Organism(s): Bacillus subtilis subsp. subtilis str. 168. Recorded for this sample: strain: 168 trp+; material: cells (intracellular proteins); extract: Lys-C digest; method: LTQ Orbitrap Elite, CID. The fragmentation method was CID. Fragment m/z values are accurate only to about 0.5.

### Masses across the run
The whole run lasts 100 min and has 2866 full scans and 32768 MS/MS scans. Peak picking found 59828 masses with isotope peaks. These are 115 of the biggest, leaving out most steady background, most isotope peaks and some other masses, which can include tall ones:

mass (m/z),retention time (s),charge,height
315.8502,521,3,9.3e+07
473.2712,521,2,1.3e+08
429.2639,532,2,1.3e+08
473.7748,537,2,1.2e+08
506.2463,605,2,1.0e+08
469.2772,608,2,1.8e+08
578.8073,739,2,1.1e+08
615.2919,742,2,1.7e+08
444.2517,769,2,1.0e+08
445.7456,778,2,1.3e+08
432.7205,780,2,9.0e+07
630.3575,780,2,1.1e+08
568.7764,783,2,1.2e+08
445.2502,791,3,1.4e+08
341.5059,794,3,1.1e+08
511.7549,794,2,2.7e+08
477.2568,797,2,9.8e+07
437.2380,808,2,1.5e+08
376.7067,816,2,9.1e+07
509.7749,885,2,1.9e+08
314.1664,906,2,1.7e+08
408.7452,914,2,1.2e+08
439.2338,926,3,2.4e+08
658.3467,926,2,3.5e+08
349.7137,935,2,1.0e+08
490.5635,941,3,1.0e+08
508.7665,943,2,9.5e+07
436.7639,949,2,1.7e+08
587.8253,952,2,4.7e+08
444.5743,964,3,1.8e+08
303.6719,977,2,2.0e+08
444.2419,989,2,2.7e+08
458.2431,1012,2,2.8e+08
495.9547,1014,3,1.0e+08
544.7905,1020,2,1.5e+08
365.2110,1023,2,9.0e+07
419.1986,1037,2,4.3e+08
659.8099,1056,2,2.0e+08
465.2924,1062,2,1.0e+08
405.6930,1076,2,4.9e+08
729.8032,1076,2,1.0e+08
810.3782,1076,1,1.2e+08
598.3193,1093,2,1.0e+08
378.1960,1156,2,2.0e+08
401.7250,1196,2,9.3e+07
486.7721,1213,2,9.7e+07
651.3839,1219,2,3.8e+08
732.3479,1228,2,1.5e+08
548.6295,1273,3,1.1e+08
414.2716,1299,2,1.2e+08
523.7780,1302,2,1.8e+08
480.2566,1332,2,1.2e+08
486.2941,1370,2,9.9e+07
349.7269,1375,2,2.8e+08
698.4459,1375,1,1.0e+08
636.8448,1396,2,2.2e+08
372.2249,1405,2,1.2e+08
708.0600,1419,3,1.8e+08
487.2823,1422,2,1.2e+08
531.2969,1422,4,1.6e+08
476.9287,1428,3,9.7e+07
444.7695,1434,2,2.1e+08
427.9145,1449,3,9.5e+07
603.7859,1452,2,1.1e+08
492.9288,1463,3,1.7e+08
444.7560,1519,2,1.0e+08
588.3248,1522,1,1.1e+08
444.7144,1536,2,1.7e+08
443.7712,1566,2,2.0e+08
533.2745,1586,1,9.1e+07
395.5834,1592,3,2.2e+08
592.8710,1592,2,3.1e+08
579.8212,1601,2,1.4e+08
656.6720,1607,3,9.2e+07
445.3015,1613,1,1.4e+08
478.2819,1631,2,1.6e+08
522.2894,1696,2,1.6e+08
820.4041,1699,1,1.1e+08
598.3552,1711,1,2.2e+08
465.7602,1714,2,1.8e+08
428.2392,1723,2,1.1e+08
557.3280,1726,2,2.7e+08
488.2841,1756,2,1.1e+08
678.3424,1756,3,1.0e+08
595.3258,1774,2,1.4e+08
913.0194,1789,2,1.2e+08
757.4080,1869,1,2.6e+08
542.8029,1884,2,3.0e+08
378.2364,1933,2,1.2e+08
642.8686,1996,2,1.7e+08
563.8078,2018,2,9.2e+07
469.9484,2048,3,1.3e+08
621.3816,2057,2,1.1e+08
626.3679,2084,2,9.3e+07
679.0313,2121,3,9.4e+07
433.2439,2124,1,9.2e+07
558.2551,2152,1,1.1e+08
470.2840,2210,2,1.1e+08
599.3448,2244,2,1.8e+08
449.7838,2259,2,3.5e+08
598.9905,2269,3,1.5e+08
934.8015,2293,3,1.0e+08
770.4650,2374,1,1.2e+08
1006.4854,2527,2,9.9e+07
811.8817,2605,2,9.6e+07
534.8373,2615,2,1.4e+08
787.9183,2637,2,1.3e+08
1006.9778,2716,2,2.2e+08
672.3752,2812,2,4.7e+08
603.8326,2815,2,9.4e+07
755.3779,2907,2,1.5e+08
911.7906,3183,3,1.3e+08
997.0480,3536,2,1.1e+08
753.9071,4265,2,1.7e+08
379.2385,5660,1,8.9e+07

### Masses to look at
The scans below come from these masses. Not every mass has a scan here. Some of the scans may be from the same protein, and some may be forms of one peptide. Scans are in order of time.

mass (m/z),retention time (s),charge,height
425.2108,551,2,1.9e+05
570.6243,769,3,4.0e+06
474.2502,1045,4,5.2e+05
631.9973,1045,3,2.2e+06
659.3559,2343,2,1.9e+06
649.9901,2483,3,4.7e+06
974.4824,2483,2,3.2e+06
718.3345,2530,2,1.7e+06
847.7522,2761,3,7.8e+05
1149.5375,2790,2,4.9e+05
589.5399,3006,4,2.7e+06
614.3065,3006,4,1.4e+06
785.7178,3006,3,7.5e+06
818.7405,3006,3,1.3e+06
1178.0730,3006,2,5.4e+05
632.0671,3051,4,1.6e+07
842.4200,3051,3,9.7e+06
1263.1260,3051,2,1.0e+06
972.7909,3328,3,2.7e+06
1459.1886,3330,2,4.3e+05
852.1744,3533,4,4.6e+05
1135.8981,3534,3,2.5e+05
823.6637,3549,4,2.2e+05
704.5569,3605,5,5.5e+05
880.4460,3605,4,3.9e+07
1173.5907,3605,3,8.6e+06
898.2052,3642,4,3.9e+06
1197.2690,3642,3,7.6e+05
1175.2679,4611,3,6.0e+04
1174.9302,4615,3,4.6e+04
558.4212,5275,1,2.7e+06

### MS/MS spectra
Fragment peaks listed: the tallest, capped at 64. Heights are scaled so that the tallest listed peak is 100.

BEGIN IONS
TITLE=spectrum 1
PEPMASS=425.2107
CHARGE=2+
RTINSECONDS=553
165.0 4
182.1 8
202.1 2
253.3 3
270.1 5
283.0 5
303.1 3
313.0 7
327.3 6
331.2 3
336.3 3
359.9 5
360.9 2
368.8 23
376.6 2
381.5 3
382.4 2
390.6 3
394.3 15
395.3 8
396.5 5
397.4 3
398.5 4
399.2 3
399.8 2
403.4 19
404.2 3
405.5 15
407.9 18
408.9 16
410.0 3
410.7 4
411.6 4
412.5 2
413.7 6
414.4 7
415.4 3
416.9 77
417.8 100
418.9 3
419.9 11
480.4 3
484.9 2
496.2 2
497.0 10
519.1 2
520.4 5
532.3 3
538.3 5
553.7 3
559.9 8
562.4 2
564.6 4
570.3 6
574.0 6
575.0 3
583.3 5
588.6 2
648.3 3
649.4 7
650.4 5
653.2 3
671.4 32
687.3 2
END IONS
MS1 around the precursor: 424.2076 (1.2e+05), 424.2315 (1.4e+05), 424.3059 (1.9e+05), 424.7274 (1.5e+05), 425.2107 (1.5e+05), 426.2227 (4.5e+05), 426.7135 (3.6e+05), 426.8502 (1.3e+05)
Interpretation: none found

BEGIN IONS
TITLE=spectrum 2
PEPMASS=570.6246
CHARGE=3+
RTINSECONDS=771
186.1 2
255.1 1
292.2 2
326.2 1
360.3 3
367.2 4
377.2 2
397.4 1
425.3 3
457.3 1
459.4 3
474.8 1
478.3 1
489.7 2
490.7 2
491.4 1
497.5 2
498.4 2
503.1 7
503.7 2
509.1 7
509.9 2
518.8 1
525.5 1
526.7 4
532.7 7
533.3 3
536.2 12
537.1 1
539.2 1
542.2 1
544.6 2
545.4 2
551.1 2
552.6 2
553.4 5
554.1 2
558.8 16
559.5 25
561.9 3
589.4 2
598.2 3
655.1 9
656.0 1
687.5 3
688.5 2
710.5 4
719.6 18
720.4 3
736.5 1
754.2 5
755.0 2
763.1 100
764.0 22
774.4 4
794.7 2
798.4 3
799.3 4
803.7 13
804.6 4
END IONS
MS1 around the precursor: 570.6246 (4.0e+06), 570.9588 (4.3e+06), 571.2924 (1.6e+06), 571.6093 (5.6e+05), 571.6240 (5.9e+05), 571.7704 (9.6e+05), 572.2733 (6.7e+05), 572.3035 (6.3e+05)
Interpretation: NASENEHQIEVVGRK
Confidence: secure
Source protein: Ketol-acid reductoisomerase (NADP(+)) (ilvC, P37253)
Identified fragments: y3 360.3, y4 459.4, y6 687.5, y9 2+ 533.3, y10 2+ 598.2, y11 2+ 655.1, y12 2+ 719.6, y13 2+ 763.1, y14 2+ 798.4, b2 186.1, y6 isotope 688.5

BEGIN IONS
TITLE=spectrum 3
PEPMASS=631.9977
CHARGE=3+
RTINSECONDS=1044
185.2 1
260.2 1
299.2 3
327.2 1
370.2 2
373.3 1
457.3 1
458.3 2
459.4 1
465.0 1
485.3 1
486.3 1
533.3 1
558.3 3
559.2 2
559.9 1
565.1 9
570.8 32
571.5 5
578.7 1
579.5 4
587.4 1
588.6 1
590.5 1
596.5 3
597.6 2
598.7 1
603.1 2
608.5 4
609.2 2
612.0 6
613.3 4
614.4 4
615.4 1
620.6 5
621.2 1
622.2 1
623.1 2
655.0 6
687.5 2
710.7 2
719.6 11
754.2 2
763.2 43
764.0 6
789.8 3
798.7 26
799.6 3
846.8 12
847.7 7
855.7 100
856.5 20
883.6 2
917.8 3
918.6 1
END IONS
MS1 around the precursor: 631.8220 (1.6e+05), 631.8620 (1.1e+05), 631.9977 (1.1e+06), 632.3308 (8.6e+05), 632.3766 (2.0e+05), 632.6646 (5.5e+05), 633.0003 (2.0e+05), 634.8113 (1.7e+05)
Compared with scan 2, the neutral mass is about 184.12 Da heavier. Recurring here: scan 2's y11 2+, y12 2+, y13 2+ and y14 2+.
Interpretation: AINASENEHQIEVVGRK
Confidence: secure
Source protein: Ketol-acid reductoisomerase (NADP(+)) (ilvC, P37253)
Identified fragments: y5 558.3, y11 2+ 655.0, y12 2+ 719.6, y13 2+ 763.2, y14 2+ 798.7, y15 2+ 855.7, y15 3+ 570.8, y16 3+ 608.5, b3 299.2, y15-NH3 3+ or y15-H2O 3+ 565.1, y15-H2O 2+ or y15-NH3 2+ 846.8

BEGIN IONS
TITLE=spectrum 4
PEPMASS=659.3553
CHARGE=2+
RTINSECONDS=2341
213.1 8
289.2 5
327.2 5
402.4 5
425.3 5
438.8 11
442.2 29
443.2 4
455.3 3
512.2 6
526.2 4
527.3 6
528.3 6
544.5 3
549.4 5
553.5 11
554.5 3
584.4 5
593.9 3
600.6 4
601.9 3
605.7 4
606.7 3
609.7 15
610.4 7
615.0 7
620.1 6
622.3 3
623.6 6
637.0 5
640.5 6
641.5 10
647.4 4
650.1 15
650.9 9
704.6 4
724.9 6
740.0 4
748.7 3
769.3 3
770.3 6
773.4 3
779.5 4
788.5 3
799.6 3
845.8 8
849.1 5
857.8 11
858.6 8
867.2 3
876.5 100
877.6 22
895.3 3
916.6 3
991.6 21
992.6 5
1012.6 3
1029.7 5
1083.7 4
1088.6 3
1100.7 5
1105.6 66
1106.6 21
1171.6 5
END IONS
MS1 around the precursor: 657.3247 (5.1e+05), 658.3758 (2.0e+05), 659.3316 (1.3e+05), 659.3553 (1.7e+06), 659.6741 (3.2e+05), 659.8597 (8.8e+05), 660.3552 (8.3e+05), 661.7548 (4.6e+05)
Interpretation: VLNDPETFLAAK
Confidence: secure
Source protein: Uncharacterized HTH-type transcriptional regulator YqaE (yqaE, P45902)
Identified fragments: y3 289.2, y4 402.4, y5 549.4, y7 779.5, y8 876.5, y8 2+ 438.8, y9 991.6, y10 1105.6, y10 2+ 553.5, y11 2+ 609.7, b2 213.1, b3 327.2, b4 442.2, b7 769.3, b8 916.6, b10 1100.7, b11 1171.6, b4-NH3 425.3, b4 isotope 443.2, y8 isotope 877.6, y9 isotope 992.6, y10 isotope 1106.6

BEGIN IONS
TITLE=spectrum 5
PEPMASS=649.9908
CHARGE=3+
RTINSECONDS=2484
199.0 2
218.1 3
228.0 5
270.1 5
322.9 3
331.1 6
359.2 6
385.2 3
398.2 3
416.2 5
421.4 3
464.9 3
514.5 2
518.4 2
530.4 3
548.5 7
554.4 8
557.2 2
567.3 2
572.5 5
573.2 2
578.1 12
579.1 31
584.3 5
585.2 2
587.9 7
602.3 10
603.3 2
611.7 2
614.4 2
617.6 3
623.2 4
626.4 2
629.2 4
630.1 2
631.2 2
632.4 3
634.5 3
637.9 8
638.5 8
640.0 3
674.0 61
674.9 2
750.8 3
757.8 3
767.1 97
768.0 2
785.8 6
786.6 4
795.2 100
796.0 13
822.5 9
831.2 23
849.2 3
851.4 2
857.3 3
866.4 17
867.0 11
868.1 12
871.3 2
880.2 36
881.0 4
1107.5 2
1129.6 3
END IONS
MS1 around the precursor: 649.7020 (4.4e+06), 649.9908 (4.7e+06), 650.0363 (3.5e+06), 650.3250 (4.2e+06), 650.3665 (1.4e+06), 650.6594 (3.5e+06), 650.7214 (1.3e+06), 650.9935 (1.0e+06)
Interpretation: DTAQWGDFVSGPRVVDAK
Confidence: probable
Source protein: Ketol-acid reductoisomerase (NADP(+)) (ilvC, P37253)
Identified fragments: y2 218.1, y9 2+ 464.9, y11 2+ 587.9, y13 2+ 674.0, y14 2+ 767.1, y15 2+ 831.2, y16 3+ 578.1, b4 416.2, b5 602.3, b10 1107.5, y11-H2O 2+ 579.1, b3-H2O 270.1, b4-H2O 398.2, b5-H2O 584.3, y16 2+ or b16 2+ 866.4, b5-H2O isotope 585.2, b5 isotope 603.3

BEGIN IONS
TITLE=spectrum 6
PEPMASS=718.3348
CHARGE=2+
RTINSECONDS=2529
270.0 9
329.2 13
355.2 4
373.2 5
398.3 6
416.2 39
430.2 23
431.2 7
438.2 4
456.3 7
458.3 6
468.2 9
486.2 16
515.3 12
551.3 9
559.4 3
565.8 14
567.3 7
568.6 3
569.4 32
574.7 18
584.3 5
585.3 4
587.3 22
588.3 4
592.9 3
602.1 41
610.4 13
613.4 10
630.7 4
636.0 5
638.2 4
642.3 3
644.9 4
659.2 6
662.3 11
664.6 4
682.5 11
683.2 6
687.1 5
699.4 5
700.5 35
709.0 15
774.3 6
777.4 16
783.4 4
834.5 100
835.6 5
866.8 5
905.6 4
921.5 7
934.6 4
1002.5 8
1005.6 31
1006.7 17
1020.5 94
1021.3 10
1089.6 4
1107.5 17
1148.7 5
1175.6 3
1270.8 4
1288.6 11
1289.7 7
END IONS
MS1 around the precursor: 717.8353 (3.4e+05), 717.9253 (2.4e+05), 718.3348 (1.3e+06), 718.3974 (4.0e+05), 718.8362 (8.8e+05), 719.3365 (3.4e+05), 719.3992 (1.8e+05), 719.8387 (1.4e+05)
Relative to scan 5, this peptide measures about 512.30 Da lighter. Shared peaks include that scan's b5 and b10. Shifted by that mass, divided by the ion's charge: that scan's y15 2+ to 574.7 (y10 2+ here).
Interpretation: DTAQWGDFVSGPR
Confidence: secure
Source protein: Ketol-acid reductoisomerase (NADP(+)) (ilvC, P37253)
Identified fragments: y3 329.2, y5 515.3, y6 662.3, y7 777.4, y8 834.5, y9 1020.5, y10 2+ 574.7, y11 2+ 610.4, b5 602.1, b6 659.2, b7 774.3, b10 1107.5, y10-H2O 2+ 565.8, b3-H2O 270.0, b5-H2O 584.3, b6-NH3 642.3, b10-H2O 1089.6, y4 or b4 416.2, y8 isotope 835.6, y9 isotope 1021.3

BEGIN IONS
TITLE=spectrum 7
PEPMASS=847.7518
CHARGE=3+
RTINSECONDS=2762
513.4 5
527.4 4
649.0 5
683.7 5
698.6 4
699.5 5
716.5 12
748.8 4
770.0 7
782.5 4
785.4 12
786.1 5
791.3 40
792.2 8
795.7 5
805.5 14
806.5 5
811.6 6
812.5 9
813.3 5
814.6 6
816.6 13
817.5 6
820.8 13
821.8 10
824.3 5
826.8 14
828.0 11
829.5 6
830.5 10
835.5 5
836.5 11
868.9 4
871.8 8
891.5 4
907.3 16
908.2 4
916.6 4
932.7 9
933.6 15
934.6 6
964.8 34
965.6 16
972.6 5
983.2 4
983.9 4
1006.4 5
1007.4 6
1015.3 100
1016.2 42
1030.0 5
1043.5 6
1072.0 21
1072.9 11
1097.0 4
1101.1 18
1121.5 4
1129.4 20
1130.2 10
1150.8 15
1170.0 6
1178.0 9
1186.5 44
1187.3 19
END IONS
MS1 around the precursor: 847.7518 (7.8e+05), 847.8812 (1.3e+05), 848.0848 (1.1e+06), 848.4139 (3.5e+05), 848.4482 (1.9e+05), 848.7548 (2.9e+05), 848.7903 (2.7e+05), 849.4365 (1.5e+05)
Interpretation: AVNDLTDANM[Oxidation]LAHLLQYDSVHGK
Confidence: secure
Source protein: Glyceraldehyde-3-phosphate dehydrogenase 1 (gapA, P09124)
Identified fragments: y5 527.4, y7 805.5, y8 933.6, y11 2+ 649.0, y14 2+ 814.6, y16 2+ 907.3, y17 2+ 964.8, y18 2+ 1015.3, y19 2+ 1072.0, y20 2+ 1129.4, y21 2+ 1186.5, y21 3+ 791.3, b5 513.4, b20 2+ 1101.1, b8-H2O 782.5, y7 isotope 806.5, y8 isotope 934.6

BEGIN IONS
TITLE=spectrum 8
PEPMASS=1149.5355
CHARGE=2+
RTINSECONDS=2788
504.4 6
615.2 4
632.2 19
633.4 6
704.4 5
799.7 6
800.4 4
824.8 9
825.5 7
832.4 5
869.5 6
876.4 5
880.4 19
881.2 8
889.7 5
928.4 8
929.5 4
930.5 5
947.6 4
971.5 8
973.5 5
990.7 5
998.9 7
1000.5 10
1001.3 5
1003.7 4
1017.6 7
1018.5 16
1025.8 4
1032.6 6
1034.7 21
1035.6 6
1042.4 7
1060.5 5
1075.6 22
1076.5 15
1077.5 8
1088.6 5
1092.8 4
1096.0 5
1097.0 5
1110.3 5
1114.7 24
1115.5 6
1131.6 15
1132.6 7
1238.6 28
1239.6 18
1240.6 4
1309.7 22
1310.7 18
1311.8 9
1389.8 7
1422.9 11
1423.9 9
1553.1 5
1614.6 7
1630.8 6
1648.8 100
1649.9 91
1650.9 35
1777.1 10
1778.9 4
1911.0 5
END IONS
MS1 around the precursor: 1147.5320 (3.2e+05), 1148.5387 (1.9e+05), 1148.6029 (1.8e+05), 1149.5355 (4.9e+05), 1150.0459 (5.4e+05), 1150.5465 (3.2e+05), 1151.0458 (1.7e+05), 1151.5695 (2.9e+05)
Interpretation: TEAGYQPELAYFEC[Carbamidomethyl]LHELK
Confidence: secure
Source protein: Ketol-acid reductoisomerase (NADP(+)) (ilvC, P37253)
Identified fragments: y6 799.7, y7 928.4, y8 1075.6, y9 1238.6, y10 1309.7, y11 1422.9, y13 1648.8, y13 2+ 824.8, y14 1777.1, y17 2+ 1034.7, b8 876.4, b10 1060.5, y13-H2O 1630.8, b5-H2O 504.4, b6-H2O 632.2, b9-H2O 971.5, b10-H2O 1042.4, a10 1032.6, y7 isotope 929.5, y8 isotope 1076.5, y9 isotope 1239.6, y10 isotope 1310.7, y11 isotope 1423.9, y13 isotope 1649.9

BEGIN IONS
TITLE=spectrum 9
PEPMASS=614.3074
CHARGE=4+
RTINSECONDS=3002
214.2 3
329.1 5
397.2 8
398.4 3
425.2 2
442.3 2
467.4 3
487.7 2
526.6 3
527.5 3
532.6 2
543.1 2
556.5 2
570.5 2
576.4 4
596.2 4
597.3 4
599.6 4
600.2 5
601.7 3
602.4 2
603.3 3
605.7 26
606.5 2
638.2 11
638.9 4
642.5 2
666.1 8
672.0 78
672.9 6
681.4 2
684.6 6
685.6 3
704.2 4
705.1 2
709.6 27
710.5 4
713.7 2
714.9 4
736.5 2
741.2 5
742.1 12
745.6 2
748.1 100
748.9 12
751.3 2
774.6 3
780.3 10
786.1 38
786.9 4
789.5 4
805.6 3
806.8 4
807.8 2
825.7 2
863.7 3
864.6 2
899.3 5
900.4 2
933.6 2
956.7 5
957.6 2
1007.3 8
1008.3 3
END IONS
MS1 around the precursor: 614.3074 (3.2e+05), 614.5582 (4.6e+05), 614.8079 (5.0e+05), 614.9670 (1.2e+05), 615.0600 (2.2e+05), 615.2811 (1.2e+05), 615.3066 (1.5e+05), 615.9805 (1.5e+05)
Interpretation: VNDLTDANMLAHLLQYDSVHGK
Confidence: secure
Source protein: Glyceraldehyde-3-phosphate dehydrogenase 1 (gapA, P09124)
Identified fragments: y12 2+ 684.6, y15 2+ 863.7, y17 3+ 638.2, y18 2+ 1007.3, y18 3+ 672.0, y19 3+ 709.6, y20 3+ 748.1, y21 3+ 786.1, b2 214.2, b3 329.1, b4 442.3, b4-NH3 425.2, y20-H2O 3+ or y20-NH3 3+ 742.1

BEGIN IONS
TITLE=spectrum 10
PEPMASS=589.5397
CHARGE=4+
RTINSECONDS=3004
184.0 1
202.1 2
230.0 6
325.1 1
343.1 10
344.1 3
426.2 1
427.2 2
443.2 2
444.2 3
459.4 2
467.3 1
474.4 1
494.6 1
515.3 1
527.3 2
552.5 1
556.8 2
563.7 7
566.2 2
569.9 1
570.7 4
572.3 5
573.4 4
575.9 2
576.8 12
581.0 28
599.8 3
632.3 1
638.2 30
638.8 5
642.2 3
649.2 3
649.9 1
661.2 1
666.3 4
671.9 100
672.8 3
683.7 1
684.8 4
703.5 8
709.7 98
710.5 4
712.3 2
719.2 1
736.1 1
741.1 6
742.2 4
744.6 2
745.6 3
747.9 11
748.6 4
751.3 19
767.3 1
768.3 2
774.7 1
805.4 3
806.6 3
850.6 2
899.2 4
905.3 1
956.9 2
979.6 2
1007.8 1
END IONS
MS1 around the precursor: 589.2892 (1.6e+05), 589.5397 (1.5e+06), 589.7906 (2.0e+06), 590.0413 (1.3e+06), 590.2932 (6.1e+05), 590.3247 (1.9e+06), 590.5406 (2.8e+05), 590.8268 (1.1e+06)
Against scan 9, this peptide measures about 99.07 Da lighter. The two peak together, so the shorter may have broken off the longer in the ion source. Recurring here: that scan's y17 3+, y18 3+, y19 3+ and y20 3+. Shifted by that mass: that scan's b3 to 230.0 (b2 here), b4 to 343.1 (b3 here).
Interpretation: NDLTDANMLAHLLQYDSVHGK
Confidence: secure
Source protein: Glyceraldehyde-3-phosphate dehydrogenase 1 (gapA, P09124)
Identified fragments: y6 642.2, y7 805.4, y11 2+ 649.2, y13 2+ 741.1, y14 2+ 806.6, y16 2+ 899.2, y16 3+ 599.8, y17 3+ 638.2, y18 3+ 671.9, y19 3+ 709.7, y20 3+ 747.9, b2 230.0, b3 343.1, b4 444.2

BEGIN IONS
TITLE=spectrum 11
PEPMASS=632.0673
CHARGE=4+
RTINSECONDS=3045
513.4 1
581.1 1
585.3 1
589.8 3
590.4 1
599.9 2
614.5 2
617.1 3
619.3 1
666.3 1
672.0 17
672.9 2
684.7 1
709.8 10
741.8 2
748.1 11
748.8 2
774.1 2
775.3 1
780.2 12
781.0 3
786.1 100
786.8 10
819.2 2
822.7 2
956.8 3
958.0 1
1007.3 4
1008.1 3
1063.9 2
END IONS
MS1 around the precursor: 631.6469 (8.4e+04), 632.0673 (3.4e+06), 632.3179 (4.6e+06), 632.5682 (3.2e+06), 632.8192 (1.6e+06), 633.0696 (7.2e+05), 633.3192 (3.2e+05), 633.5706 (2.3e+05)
Against scan 7, the neutral mass is about 15.99 Da lighter. Moved by the same mass, divided by the ion's charge: that scan's y17 2+ to 956.8, y18 2+ to 1007.3, y21 3+ to 786.1.
Interpretation: AVNDLTDANMLAHLLQYDSVHGK
Confidence: probable
Source protein: Glyceraldehyde-3-phosphate dehydrogenase 1 (gapA, P09124)
Identified fragments: y17 2+ 956.8, y18 2+ 1007.3, y18 3+ 672.0, y19 3+ 709.8, y20 3+ 748.1, y21 3+ 786.1, b6 614.5, y21-NH3 3+ or y21-H2O 3+ 780.2

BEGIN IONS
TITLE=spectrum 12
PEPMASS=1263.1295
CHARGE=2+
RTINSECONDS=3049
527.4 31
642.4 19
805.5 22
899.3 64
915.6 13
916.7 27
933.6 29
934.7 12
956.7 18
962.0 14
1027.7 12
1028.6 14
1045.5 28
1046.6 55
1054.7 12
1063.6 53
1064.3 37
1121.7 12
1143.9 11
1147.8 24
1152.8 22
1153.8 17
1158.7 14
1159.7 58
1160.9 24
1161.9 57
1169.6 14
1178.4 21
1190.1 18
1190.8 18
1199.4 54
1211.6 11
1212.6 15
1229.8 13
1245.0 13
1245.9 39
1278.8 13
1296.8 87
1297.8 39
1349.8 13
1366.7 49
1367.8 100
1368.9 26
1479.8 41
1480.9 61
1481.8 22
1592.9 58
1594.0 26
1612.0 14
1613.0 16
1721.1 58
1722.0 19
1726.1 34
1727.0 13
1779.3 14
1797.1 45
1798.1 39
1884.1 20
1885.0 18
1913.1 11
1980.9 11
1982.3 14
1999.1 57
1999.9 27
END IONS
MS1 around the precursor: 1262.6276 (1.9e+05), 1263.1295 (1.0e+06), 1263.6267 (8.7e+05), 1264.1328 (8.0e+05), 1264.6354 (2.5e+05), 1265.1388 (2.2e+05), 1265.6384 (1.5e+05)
Relative to scan 7, the neutral mass is about 15.99 Da lighter. The peaks in common include that scan's y5, y7 and y8. Moved by the same mass, divided by the ion's charge: that scan's y16 2+ to 899.3, y17 2+ to 956.7, y19 2+ to 1063.6, y21 2+ to 1178.4.
Interpretation: AVNDLTDANMLAHLLQYDSVHGK
Confidence: secure
Source protein: Glyceraldehyde-3-phosphate dehydrogenase 1 (gapA, P09124)
Identified fragments: y5 527.4, y6 642.4, y7 805.5, y8 933.6, y9 1046.6, y10 1159.7, y11 1296.8, y12 1367.8, y13 1480.9, y14 1612.0, y15 1726.1, y16 1797.1, y16 2+ 899.3, y17 2+ 956.7, y19 2+ 1063.6, y21 2+ 1178.4, b10 1045.5, b11 1158.7, b12 1229.8, b13 1366.7, b14 1479.8, b15 1592.9, b16 1721.1, b17 1884.1, b18 1999.1, b21 2+ 1161.9, y8-H2O 915.6, y11-H2O 1278.8, y19-H2O 2+ 1054.7, b10-H2O 1027.7, b12-NH3 1212.6, b10-NH3 or y9-H2O 1028.6, y12-H2O or b13-NH3 1349.8, y8 isotope 934.7, y10 isotope 1160.9, y11 isotope 1297.8, y12 isotope 1368.9, y13 isotope 1481.8, y14 isotope 1613.0, b16 isotope 1722.0, y15 isotope 1727.0, y16 isotope 1798.1, b17 isotope 1885.0, b18 isotope 1999.9

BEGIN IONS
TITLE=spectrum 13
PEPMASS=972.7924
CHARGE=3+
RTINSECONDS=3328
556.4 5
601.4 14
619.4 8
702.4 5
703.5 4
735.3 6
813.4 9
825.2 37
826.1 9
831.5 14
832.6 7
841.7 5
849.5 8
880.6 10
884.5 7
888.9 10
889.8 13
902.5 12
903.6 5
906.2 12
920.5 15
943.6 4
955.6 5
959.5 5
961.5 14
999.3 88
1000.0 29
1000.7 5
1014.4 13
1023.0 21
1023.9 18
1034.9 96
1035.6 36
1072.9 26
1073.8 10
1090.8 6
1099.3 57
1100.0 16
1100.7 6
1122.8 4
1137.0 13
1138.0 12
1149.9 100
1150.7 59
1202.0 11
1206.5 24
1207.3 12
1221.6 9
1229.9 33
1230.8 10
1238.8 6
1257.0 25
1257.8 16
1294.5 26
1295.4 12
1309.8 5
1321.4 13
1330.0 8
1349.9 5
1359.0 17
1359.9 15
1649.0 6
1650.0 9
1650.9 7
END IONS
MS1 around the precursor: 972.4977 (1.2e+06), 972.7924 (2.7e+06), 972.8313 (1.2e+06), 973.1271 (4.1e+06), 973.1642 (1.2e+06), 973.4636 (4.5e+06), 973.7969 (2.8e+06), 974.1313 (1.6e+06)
Compared with scan 8, the neutral mass is about 618.30 Da heavier. Recurring here: scan 8's y9, y10, y13, y13 2+ and y17 2+.
Interpretation: AGFETLTEAGYQPELAYFEC[Carbamidomethyl]LHELK
Confidence: probable
Source protein: Ketol-acid reductoisomerase (NADP(+)) (ilvC, P37253)
Identified fragments: y9 1238.8, y10 1309.8, y13 1649.0, y13 2+ 825.2, y14 2+ 888.9, y16 2+ 999.3, y17 2+ 1034.9, y18 2+ 1099.3, y19 2+ 1149.9, y20 2+ 1206.5, y21 2+ 1257.0, y22 2+ 1321.4, b6 619.4, b8 849.5, b9 920.5, y9-NH3 1221.6, y15-H2O 2+ 961.5, b6-H2O 601.4, b7-H2O 702.4, b9-H2O 902.5, b10-H2O 959.5, b9-H2O isotope 903.6

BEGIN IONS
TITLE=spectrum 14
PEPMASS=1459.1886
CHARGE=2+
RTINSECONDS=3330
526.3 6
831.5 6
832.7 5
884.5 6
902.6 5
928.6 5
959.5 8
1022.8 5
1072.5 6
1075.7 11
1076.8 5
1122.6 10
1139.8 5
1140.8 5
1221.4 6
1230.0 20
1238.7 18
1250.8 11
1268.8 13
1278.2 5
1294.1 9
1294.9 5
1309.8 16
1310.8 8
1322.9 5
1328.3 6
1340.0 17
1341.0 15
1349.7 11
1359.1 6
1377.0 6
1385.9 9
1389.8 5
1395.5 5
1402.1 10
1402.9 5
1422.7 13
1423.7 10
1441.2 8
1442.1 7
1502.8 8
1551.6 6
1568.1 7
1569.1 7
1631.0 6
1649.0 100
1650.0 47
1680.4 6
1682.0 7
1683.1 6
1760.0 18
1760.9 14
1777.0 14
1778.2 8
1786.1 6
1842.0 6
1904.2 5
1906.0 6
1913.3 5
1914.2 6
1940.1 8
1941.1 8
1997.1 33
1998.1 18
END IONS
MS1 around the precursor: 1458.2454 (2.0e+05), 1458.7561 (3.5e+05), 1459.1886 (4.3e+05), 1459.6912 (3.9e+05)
Interpretation: AGFETLTEAGYQPELAYFEC[Carbamidomethyl]LHELK isolated at M+1
Confidence: secure
Source protein: Ketol-acid reductoisomerase (NADP(+)) (ilvC, P37253)
Identified fragments: y4 526.3, y7 928.6, y8 1075.7, y9 1238.7, y10 1309.8, y11 1422.7, y13 1649.0, y14 1777.0, y15 1940.1, y16 1997.1, b12 1268.8, b17 1842.0, y13-H2O 1631.0, y14-NH3 1760.0, b8-H2O 831.5, b9-H2O 902.6, b10-H2O 959.5, b11-H2O 1122.6, b12-H2O 1250.8, b24 2+ or y23-H2O 2+ 1385.9, y8 isotope 1076.8, y10 isotope 1310.8, y11 isotope 1423.7, y13 isotope 1650.0, y14-NH3 isotope 1760.9, y15 isotope 1941.1, y16 isotope 1998.1

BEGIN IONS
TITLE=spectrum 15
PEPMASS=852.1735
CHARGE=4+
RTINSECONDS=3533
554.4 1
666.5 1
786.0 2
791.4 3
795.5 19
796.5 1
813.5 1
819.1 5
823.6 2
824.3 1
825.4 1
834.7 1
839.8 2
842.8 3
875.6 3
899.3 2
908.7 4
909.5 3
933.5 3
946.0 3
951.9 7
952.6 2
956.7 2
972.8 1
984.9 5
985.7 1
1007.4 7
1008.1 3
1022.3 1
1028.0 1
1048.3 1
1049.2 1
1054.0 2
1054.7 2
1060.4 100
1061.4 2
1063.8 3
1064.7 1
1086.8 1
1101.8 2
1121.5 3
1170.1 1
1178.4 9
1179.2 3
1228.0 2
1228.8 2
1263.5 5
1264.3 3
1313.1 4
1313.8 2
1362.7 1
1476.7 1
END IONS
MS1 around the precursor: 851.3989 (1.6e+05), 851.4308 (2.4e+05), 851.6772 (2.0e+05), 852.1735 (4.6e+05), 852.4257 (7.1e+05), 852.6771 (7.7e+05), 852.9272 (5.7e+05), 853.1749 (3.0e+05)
Relative to scan 12, the neutral mass is about 880.42 Da heavier. The peaks in common include scan 12's y8, y17 2+, y19 2+ and y21 2+.
Interpretation: NNPEVEVVAVNDLTDANMLAHLLQYDSVHGK
Confidence: secure
Source protein: Glyceraldehyde-3-phosphate dehydrogenase 1 (gapA, P09124)
Identified fragments: y8 933.5, y17 2+ 956.7, y19 2+ 1063.8, y21 2+ 1178.4, y24 3+ 875.6, y25 3+ 908.7, b9 952.6

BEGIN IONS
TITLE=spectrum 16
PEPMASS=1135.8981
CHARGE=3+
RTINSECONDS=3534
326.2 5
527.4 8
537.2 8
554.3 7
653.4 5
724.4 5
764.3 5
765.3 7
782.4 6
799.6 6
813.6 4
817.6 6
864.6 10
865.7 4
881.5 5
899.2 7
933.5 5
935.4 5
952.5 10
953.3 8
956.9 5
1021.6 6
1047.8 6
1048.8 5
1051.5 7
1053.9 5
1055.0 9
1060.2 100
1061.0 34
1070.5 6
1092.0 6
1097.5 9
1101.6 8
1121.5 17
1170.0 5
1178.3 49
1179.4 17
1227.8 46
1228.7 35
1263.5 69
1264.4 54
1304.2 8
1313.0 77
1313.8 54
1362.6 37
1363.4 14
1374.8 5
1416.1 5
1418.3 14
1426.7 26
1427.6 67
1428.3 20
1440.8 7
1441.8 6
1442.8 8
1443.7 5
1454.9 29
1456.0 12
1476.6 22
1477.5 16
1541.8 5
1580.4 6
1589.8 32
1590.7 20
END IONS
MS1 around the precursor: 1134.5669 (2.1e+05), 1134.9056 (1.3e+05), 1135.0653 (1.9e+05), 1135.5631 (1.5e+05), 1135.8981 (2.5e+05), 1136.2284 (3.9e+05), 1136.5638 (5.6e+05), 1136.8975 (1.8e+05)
Same neutral mass as scan 15, in a different charge state and at about the same time. Shared peaks include scan 15's b9, y8 and y21 2+.
Interpretation: NNPEVEVVAVNDLTDANMLAHLLQYDSVHGK
Confidence: probable
Source protein: Glyceraldehyde-3-phosphate dehydrogenase 1 (gapA, P09124)
Identified fragments: y5 527.4, y8 933.5, y16 2+ 899.2, y20 2+ 1121.5, y21 2+ 1178.3, y22 2+ 1227.8, y23 2+ 1263.5, y24 2+ 1313.0, y25 2+ 1362.6, y26 2+ 1426.7, y29 2+ 1589.8, y29 3+ 1060.2, b3 326.2, b5 554.3, b7 782.4, b8 881.5, b9 952.5, b10 1051.5, y29-H2O 2+ 1580.4, b5-NH3 537.2, b7-H2O 764.3, b7-NH3 765.3, b9-NH3 935.4, y27 2+ or b14-H2O 1476.6, b9 isotope 953.3

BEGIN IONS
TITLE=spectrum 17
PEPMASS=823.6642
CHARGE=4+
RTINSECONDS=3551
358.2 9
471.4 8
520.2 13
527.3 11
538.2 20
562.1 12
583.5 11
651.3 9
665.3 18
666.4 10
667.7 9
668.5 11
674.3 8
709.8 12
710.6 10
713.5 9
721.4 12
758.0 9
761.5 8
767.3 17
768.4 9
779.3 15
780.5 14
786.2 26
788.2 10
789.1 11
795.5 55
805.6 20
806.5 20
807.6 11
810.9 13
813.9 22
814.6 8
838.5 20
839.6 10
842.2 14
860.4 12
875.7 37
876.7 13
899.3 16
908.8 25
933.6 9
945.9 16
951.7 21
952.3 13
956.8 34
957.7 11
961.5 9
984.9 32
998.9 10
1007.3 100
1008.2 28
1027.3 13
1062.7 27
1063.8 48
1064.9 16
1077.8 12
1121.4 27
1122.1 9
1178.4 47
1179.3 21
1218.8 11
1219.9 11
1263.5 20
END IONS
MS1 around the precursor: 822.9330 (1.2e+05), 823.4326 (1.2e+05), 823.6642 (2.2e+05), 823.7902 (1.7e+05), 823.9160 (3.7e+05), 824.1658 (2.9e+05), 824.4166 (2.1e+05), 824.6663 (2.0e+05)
Relative to scan 15, this peptide measures about 114.04 Da lighter. The peaks in common include that scan's y8, y17 2+, y19 2+, y21 2+ and y24 3+. Moved by the same mass: that scan's b9 to 838.5 (b8 here).
Interpretation: NPEVEVVAVNDLTDANMLAHLLQYDSVHGK
Confidence: secure
Source protein: Glyceraldehyde-3-phosphate dehydrogenase 1 (gapA, P09124)
Identified fragments: y5 527.3, y8 933.6, y16 2+ 899.3, y17 2+ 956.8, y18 2+ 1007.3, y19 2+ 1063.8, y20 2+ 1121.4, y21 2+ 1178.4, y23 2+ 1263.5, y24 3+ 875.7, y27 3+ 984.9, b6 668.5, b7 767.3, b8 838.5, b6-NH3 651.3, b7 isotope 768.4, b8 isotope 839.6

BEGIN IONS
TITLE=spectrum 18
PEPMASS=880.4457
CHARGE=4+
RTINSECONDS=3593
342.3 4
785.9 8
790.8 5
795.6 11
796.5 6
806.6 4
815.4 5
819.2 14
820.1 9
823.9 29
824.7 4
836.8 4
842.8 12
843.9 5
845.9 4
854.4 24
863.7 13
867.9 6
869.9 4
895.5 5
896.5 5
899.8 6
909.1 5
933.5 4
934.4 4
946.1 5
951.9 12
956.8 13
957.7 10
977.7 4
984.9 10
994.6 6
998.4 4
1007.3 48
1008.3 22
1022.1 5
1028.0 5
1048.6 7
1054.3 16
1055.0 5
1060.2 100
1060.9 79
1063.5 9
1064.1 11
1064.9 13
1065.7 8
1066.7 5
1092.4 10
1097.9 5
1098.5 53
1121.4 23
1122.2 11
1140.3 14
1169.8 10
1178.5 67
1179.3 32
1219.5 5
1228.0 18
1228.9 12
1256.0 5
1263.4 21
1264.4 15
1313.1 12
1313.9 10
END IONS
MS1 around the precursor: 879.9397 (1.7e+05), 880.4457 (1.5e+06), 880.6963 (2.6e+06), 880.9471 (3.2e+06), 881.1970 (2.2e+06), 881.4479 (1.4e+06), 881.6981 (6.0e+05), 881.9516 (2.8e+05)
Relative to scan 16, this peptide measures about 113.08 Da heavier. Recurring here: scan 16's y8, y20 2+, y21 2+, y23 2+, y24 2+ and y29 3+. Moved by the same mass: scan 16's b7 to 895.5 (b8 here), b8 to 994.6 (b9 here).
Interpretation: LNNPEVEVVAVNDLTDANMLAHLLQYDSVHGK
Confidence: secure
Source protein: Glyceraldehyde-3-phosphate dehydrogenase 1 (gapA, P09124)
Identified fragments: y8 933.5, y14 2+ 806.6, y15 2+ 863.7, y17 2+ 956.8, y18 2+ 1007.3, y19 2+ 1063.5, y20 2+ 1121.4, y21 2+ 1178.5, y23 2+ 1263.4, y23 3+ 842.8, y24 2+ 1313.1, y29 3+ 1060.2, b3 342.3, b8 895.5, b9 994.6, b10-NH3 1048.6, y22 2+ or b23-H2O 2+ 1228.0

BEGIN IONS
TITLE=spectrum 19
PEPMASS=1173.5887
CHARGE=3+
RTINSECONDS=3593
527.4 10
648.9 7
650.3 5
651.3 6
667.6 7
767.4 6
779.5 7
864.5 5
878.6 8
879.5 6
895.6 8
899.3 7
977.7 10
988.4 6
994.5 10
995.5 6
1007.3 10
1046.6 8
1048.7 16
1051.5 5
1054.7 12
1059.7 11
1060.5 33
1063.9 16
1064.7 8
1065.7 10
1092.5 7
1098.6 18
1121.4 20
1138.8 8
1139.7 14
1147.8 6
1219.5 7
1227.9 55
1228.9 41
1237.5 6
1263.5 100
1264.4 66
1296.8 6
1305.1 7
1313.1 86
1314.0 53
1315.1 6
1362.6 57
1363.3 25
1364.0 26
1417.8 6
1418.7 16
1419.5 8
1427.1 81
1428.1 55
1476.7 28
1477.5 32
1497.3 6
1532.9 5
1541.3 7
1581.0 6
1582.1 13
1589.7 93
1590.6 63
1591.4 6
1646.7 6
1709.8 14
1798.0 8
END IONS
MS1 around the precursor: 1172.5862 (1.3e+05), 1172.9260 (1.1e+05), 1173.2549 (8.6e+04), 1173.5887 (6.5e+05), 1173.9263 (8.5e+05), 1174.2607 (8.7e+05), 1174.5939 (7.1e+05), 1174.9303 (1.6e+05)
Same neutral mass as scan 18, at another charge and at about the same time. The peaks in common include that scan's b8, b9, y18 2+, y19 2+, y20 2+, y23 2+ and y24 2+.
Interpretation: LNNPEVEVVAVNDLTDANMLAHLLQYDSVHGK
Confidence: secure
Source protein: Glyceraldehyde-3-phosphate dehydrogenase 1 (gapA, P09124)
Identified fragments: y5 527.4, y9 1046.6, y11 1296.8, y11 2+ 648.9, y16 2+ 899.3, y18 2+ 1007.3, y19 2+ 1063.9, y20 2+ 1121.4, y22 2+ 1227.9, y23 2+ 1263.5, y24 2+ 1313.1, y25 2+ 1362.6, y26 2+ 1427.1, y27 2+ 1476.7, b6 667.6, b8 895.6, b9 994.5, b10 1065.7, y19-H2O 2+ 1054.7, y26-H2O 2+ 1417.8, b6-NH3 650.3, b7-NH3 779.5, b29 2+ or y29 2+ 1589.7, b9 isotope 995.5

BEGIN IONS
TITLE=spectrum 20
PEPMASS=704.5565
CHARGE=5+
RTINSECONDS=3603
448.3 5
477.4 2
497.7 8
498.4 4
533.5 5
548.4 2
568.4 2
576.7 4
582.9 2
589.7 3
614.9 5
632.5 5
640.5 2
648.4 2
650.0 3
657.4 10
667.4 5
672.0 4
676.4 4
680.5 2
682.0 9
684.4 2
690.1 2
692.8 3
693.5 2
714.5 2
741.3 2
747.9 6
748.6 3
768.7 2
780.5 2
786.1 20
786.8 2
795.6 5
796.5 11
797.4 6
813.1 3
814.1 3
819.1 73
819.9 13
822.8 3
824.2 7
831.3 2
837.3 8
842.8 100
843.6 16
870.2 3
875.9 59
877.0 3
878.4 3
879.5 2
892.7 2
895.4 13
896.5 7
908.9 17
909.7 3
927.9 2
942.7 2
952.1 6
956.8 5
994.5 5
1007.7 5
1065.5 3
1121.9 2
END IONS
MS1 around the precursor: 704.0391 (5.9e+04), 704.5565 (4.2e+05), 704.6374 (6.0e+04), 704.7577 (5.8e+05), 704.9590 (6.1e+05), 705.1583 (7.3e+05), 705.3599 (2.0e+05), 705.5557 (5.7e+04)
Same neutral mass as scan 19, at another charge and at about the same time. Shared peaks include scan 19's b6, b8, b9 and b10.
Interpretation: LNNPEVEVVAVNDLTDANMLAHLLQYDSVHGK
Confidence: probable
Source protein: Glyceraldehyde-3-phosphate dehydrogenase 1 (gapA, P09124)
Identified fragments: y21 3+ 786.1, y22 3+ 819.1, y23 3+ 842.8, y25 3+ 908.9, b6 667.4, b7 796.5, b8 895.4, b9 994.5, b10 1065.5, b7 isotope 797.4, b8 isotope 896.5

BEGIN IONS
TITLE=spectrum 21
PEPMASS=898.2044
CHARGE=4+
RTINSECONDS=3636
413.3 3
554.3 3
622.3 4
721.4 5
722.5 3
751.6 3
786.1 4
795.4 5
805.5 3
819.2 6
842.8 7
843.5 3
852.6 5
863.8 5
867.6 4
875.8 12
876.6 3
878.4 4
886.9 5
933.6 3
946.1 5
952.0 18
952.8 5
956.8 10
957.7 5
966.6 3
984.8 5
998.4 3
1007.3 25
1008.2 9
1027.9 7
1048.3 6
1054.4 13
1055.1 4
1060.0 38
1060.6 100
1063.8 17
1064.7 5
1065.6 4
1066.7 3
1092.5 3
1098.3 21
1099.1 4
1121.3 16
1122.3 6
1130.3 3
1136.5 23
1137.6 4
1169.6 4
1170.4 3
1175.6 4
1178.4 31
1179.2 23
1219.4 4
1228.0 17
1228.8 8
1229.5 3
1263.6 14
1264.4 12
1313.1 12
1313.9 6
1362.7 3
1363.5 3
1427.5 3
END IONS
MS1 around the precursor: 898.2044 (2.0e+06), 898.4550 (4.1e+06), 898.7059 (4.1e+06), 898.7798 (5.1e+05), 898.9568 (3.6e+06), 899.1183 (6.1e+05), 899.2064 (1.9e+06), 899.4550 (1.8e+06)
Against scan 18, this peptide measures about 71.03 Da heavier. The peaks in common include scan 18's y8, y17 2+, y18 2+, y19 2+, y20 2+, y21 2+, y24 2+ and y29 3+. Shifted by that mass: that scan's b3 to 413.3 (b4 here), b8 to 966.6 (b9 here).
Interpretation: ALNNPEVEVVAVNDLTDANMLAHLLQYDSVHGK
Confidence: secure
Source protein: Glyceraldehyde-3-phosphate dehydrogenase 1 (gapA, P09124)
Identified fragments: y7 805.5, y8 933.6, y17 2+ 956.8, y18 2+ 1007.3, y19 2+ 1063.8, y20 2+ 1121.3, y21 2+ 1178.4, y22 2+ 1228.0, y24 2+ 1313.1, y24 3+ 875.8, y29 3+ 1060.0, y30 3+ 1098.3, b4 413.3, b9 966.6, b11 1136.5, b6-NH3 622.3, b7-NH3 721.4, y23 2+ or b24-H2O 2+ 1263.6, b7-NH3 isotope 722.5, b11 isotope 1137.6

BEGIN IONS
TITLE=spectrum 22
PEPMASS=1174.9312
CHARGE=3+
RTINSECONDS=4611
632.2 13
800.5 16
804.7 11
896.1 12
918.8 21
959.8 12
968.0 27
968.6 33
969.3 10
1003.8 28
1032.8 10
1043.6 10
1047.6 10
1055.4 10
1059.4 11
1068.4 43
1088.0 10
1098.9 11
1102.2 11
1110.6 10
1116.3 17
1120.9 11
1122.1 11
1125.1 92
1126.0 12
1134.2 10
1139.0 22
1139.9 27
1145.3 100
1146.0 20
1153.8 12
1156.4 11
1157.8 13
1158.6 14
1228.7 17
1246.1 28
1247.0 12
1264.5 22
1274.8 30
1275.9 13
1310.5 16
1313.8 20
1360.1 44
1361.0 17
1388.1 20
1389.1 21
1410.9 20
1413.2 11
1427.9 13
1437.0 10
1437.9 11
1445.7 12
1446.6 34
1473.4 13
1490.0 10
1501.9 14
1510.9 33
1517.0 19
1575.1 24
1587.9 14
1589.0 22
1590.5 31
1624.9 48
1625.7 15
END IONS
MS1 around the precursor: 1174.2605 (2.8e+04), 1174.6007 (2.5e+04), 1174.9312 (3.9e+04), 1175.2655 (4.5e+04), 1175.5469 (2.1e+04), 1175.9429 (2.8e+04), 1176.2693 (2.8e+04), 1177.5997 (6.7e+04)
Interpretation: LN[Deamidated]GGAMRVPTPNVSLVDLVAELDKEVTAEEVNAA
Confidence: probable
Source protein: a variant or close relative of Glyceraldehyde-3-phosphate dehydrogenase 1 (gapA, P09124)
Identified fragments: y6 632.2, y15 1589.0, y22 2+ 1157.8, y25 2+ 1313.8, y28 2+ 1490.0, b8 800.5, b18 2+ 918.8, b19 2+ 968.0, b20 2+ 1003.8, b21 2+ 1068.4, b22 2+ 1125.1, b24 2+ 1246.1, b26 2+ 1360.1, b27 2+ 1410.9, b28 2+ 1446.6, b29 2+ 1510.9, b31 2+ 1624.9, b33 3+ 1145.3, b29-H2O 2+ 1501.9

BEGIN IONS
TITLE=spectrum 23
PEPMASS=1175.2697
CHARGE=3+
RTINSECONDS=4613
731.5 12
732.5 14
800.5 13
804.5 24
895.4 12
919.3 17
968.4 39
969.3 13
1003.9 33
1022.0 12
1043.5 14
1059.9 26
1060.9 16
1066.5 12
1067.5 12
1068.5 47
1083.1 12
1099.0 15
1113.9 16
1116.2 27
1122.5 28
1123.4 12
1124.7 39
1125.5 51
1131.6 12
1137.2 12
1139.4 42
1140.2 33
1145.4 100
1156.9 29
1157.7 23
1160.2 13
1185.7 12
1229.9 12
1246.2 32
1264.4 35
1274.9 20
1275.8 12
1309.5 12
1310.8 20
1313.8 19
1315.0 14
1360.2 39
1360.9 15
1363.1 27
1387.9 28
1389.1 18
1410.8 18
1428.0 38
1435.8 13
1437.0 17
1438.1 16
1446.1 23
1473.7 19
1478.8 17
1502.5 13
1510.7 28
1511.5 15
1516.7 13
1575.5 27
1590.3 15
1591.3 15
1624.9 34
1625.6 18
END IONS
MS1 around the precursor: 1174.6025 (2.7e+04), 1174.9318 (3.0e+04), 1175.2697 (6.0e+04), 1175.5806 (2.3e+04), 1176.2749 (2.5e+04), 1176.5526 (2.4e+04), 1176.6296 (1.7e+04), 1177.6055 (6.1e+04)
Interpretation: LN[Deamidated]GGAMRVPTPNVSLVDLVAELDKEVTAEEVNAA isolated at M+1
Confidence: favoured
Alternatives: LNGGAMRVPTPN[Deamidated]VSLVDLVAELDKEVTAEEVNAA isolated at M+1 - outside chance; LN[Deamidated]GGAMRVPTPNVSLVDLVAELDKEVTAEEVN[Deamidated]AA - outside chance
Source protein: a variant or close relative of Glyceraldehyde-3-phosphate dehydrogenase 1 (gapA, P09124)
Identified fragments for the leading candidate: y8 804.5, y25 2+ 1313.8, b8 800.5, b19 2+ 968.4, b20 2+ 1003.9, b21 2+ 1068.5, b22 2+ 1124.7, b24 2+ 1246.2, b25 2+ 1310.8, b26 2+ 1360.2, b27 2+ 1410.8, b28 2+ 1446.1, b29 2+ 1510.7, b30 2+ 1575.5, b31 2+ 1624.9, b33 3+ 1145.4

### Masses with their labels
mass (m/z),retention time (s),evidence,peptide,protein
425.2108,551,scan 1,not assigned,-
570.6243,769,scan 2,NASENEHQIEVVGRK,ilvC
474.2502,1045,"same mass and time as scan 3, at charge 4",AINASENEHQIEVVGRK,ilvC
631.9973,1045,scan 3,AINASENEHQIEVVGRK,ilvC
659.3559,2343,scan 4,VLNDPETFLAAK,yqaE
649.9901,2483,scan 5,DTAQWGDFVSGPRVVDAK,ilvC
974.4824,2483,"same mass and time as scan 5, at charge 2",DTAQWGDFVSGPRVVDAK,ilvC
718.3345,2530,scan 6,DTAQWGDFVSGPR,ilvC
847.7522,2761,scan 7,AVNDLTDANM[Oxidation]LAHLLQYDSVHGK,gapA
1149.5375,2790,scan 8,TEAGYQPELAYFEC[Carbamidomethyl]LHELK,ilvC
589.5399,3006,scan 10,NDLTDANMLAHLLQYDSVHGK,gapA
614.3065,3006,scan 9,VNDLTDANMLAHLLQYDSVHGK,gapA
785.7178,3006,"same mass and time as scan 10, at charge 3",NDLTDANMLAHLLQYDSVHGK,gapA
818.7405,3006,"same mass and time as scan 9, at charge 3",VNDLTDANMLAHLLQYDSVHGK,gapA
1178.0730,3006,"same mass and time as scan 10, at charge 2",NDLTDANMLAHLLQYDSVHGK,gapA
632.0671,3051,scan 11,AVNDLTDANMLAHLLQYDSVHGK,gapA
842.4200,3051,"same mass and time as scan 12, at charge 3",AVNDLTDANMLAHLLQYDSVHGK,gapA
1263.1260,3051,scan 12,AVNDLTDANMLAHLLQYDSVHGK,gapA
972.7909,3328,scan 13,AGFETLTEAGYQPELAYFEC[Carbamidomethyl]LHELK,ilvC
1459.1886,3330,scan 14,AGFETLTEAGYQPELAYFEC[Carbamidomethyl]LHELK isolated at M+1,ilvC
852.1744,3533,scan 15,NNPEVEVVAVNDLTDANMLAHLLQYDSVHGK,gapA
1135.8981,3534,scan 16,NNPEVEVVAVNDLTDANMLAHLLQYDSVHGK,gapA
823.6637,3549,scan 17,NPEVEVVAVNDLTDANMLAHLLQYDSVHGK,gapA
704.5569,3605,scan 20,LNNPEVEVVAVNDLTDANMLAHLLQYDSVHGK,gapA
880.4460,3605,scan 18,LNNPEVEVVAVNDLTDANMLAHLLQYDSVHGK,gapA
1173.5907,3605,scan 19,LNNPEVEVVAVNDLTDANMLAHLLQYDSVHGK,gapA
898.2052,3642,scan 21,ALNNPEVEVVAVNDLTDANMLAHLLQYDSVHGK,gapA
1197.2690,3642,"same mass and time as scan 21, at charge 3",ALNNPEVEVVAVNDLTDANMLAHLLQYDSVHGK,gapA
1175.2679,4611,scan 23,LN[Deamidated]GGAMRVPTPNVSLVDLVAELDKEVTAEEVNAA isolated at M+1 (modification uncertain),a variant or close relative of gapA
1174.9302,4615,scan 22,LN[Deamidated]GGAMRVPTPNVSLVDLVAELDKEVTAEEVNAA,a variant or close relative of gapA
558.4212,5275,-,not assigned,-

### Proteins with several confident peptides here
- Scans 2, 3, 5, 6, 8, 13 and 14: 6 peptides of Ketol-acid reductoisomerase (NADP(+)) (ilvC, P37253). These scans cover residues 208-232, 252-269 and 303-319 of its 342 residues.
- Scans 7, 9, 10, 11, 12, 15, 16, 17, 18, 19, 20, 21, 22 and 23: 8 peptides of Glyceraldehyde-3-phosphate dehydrogenase 1 (gapA, P09124) or of its close relatives.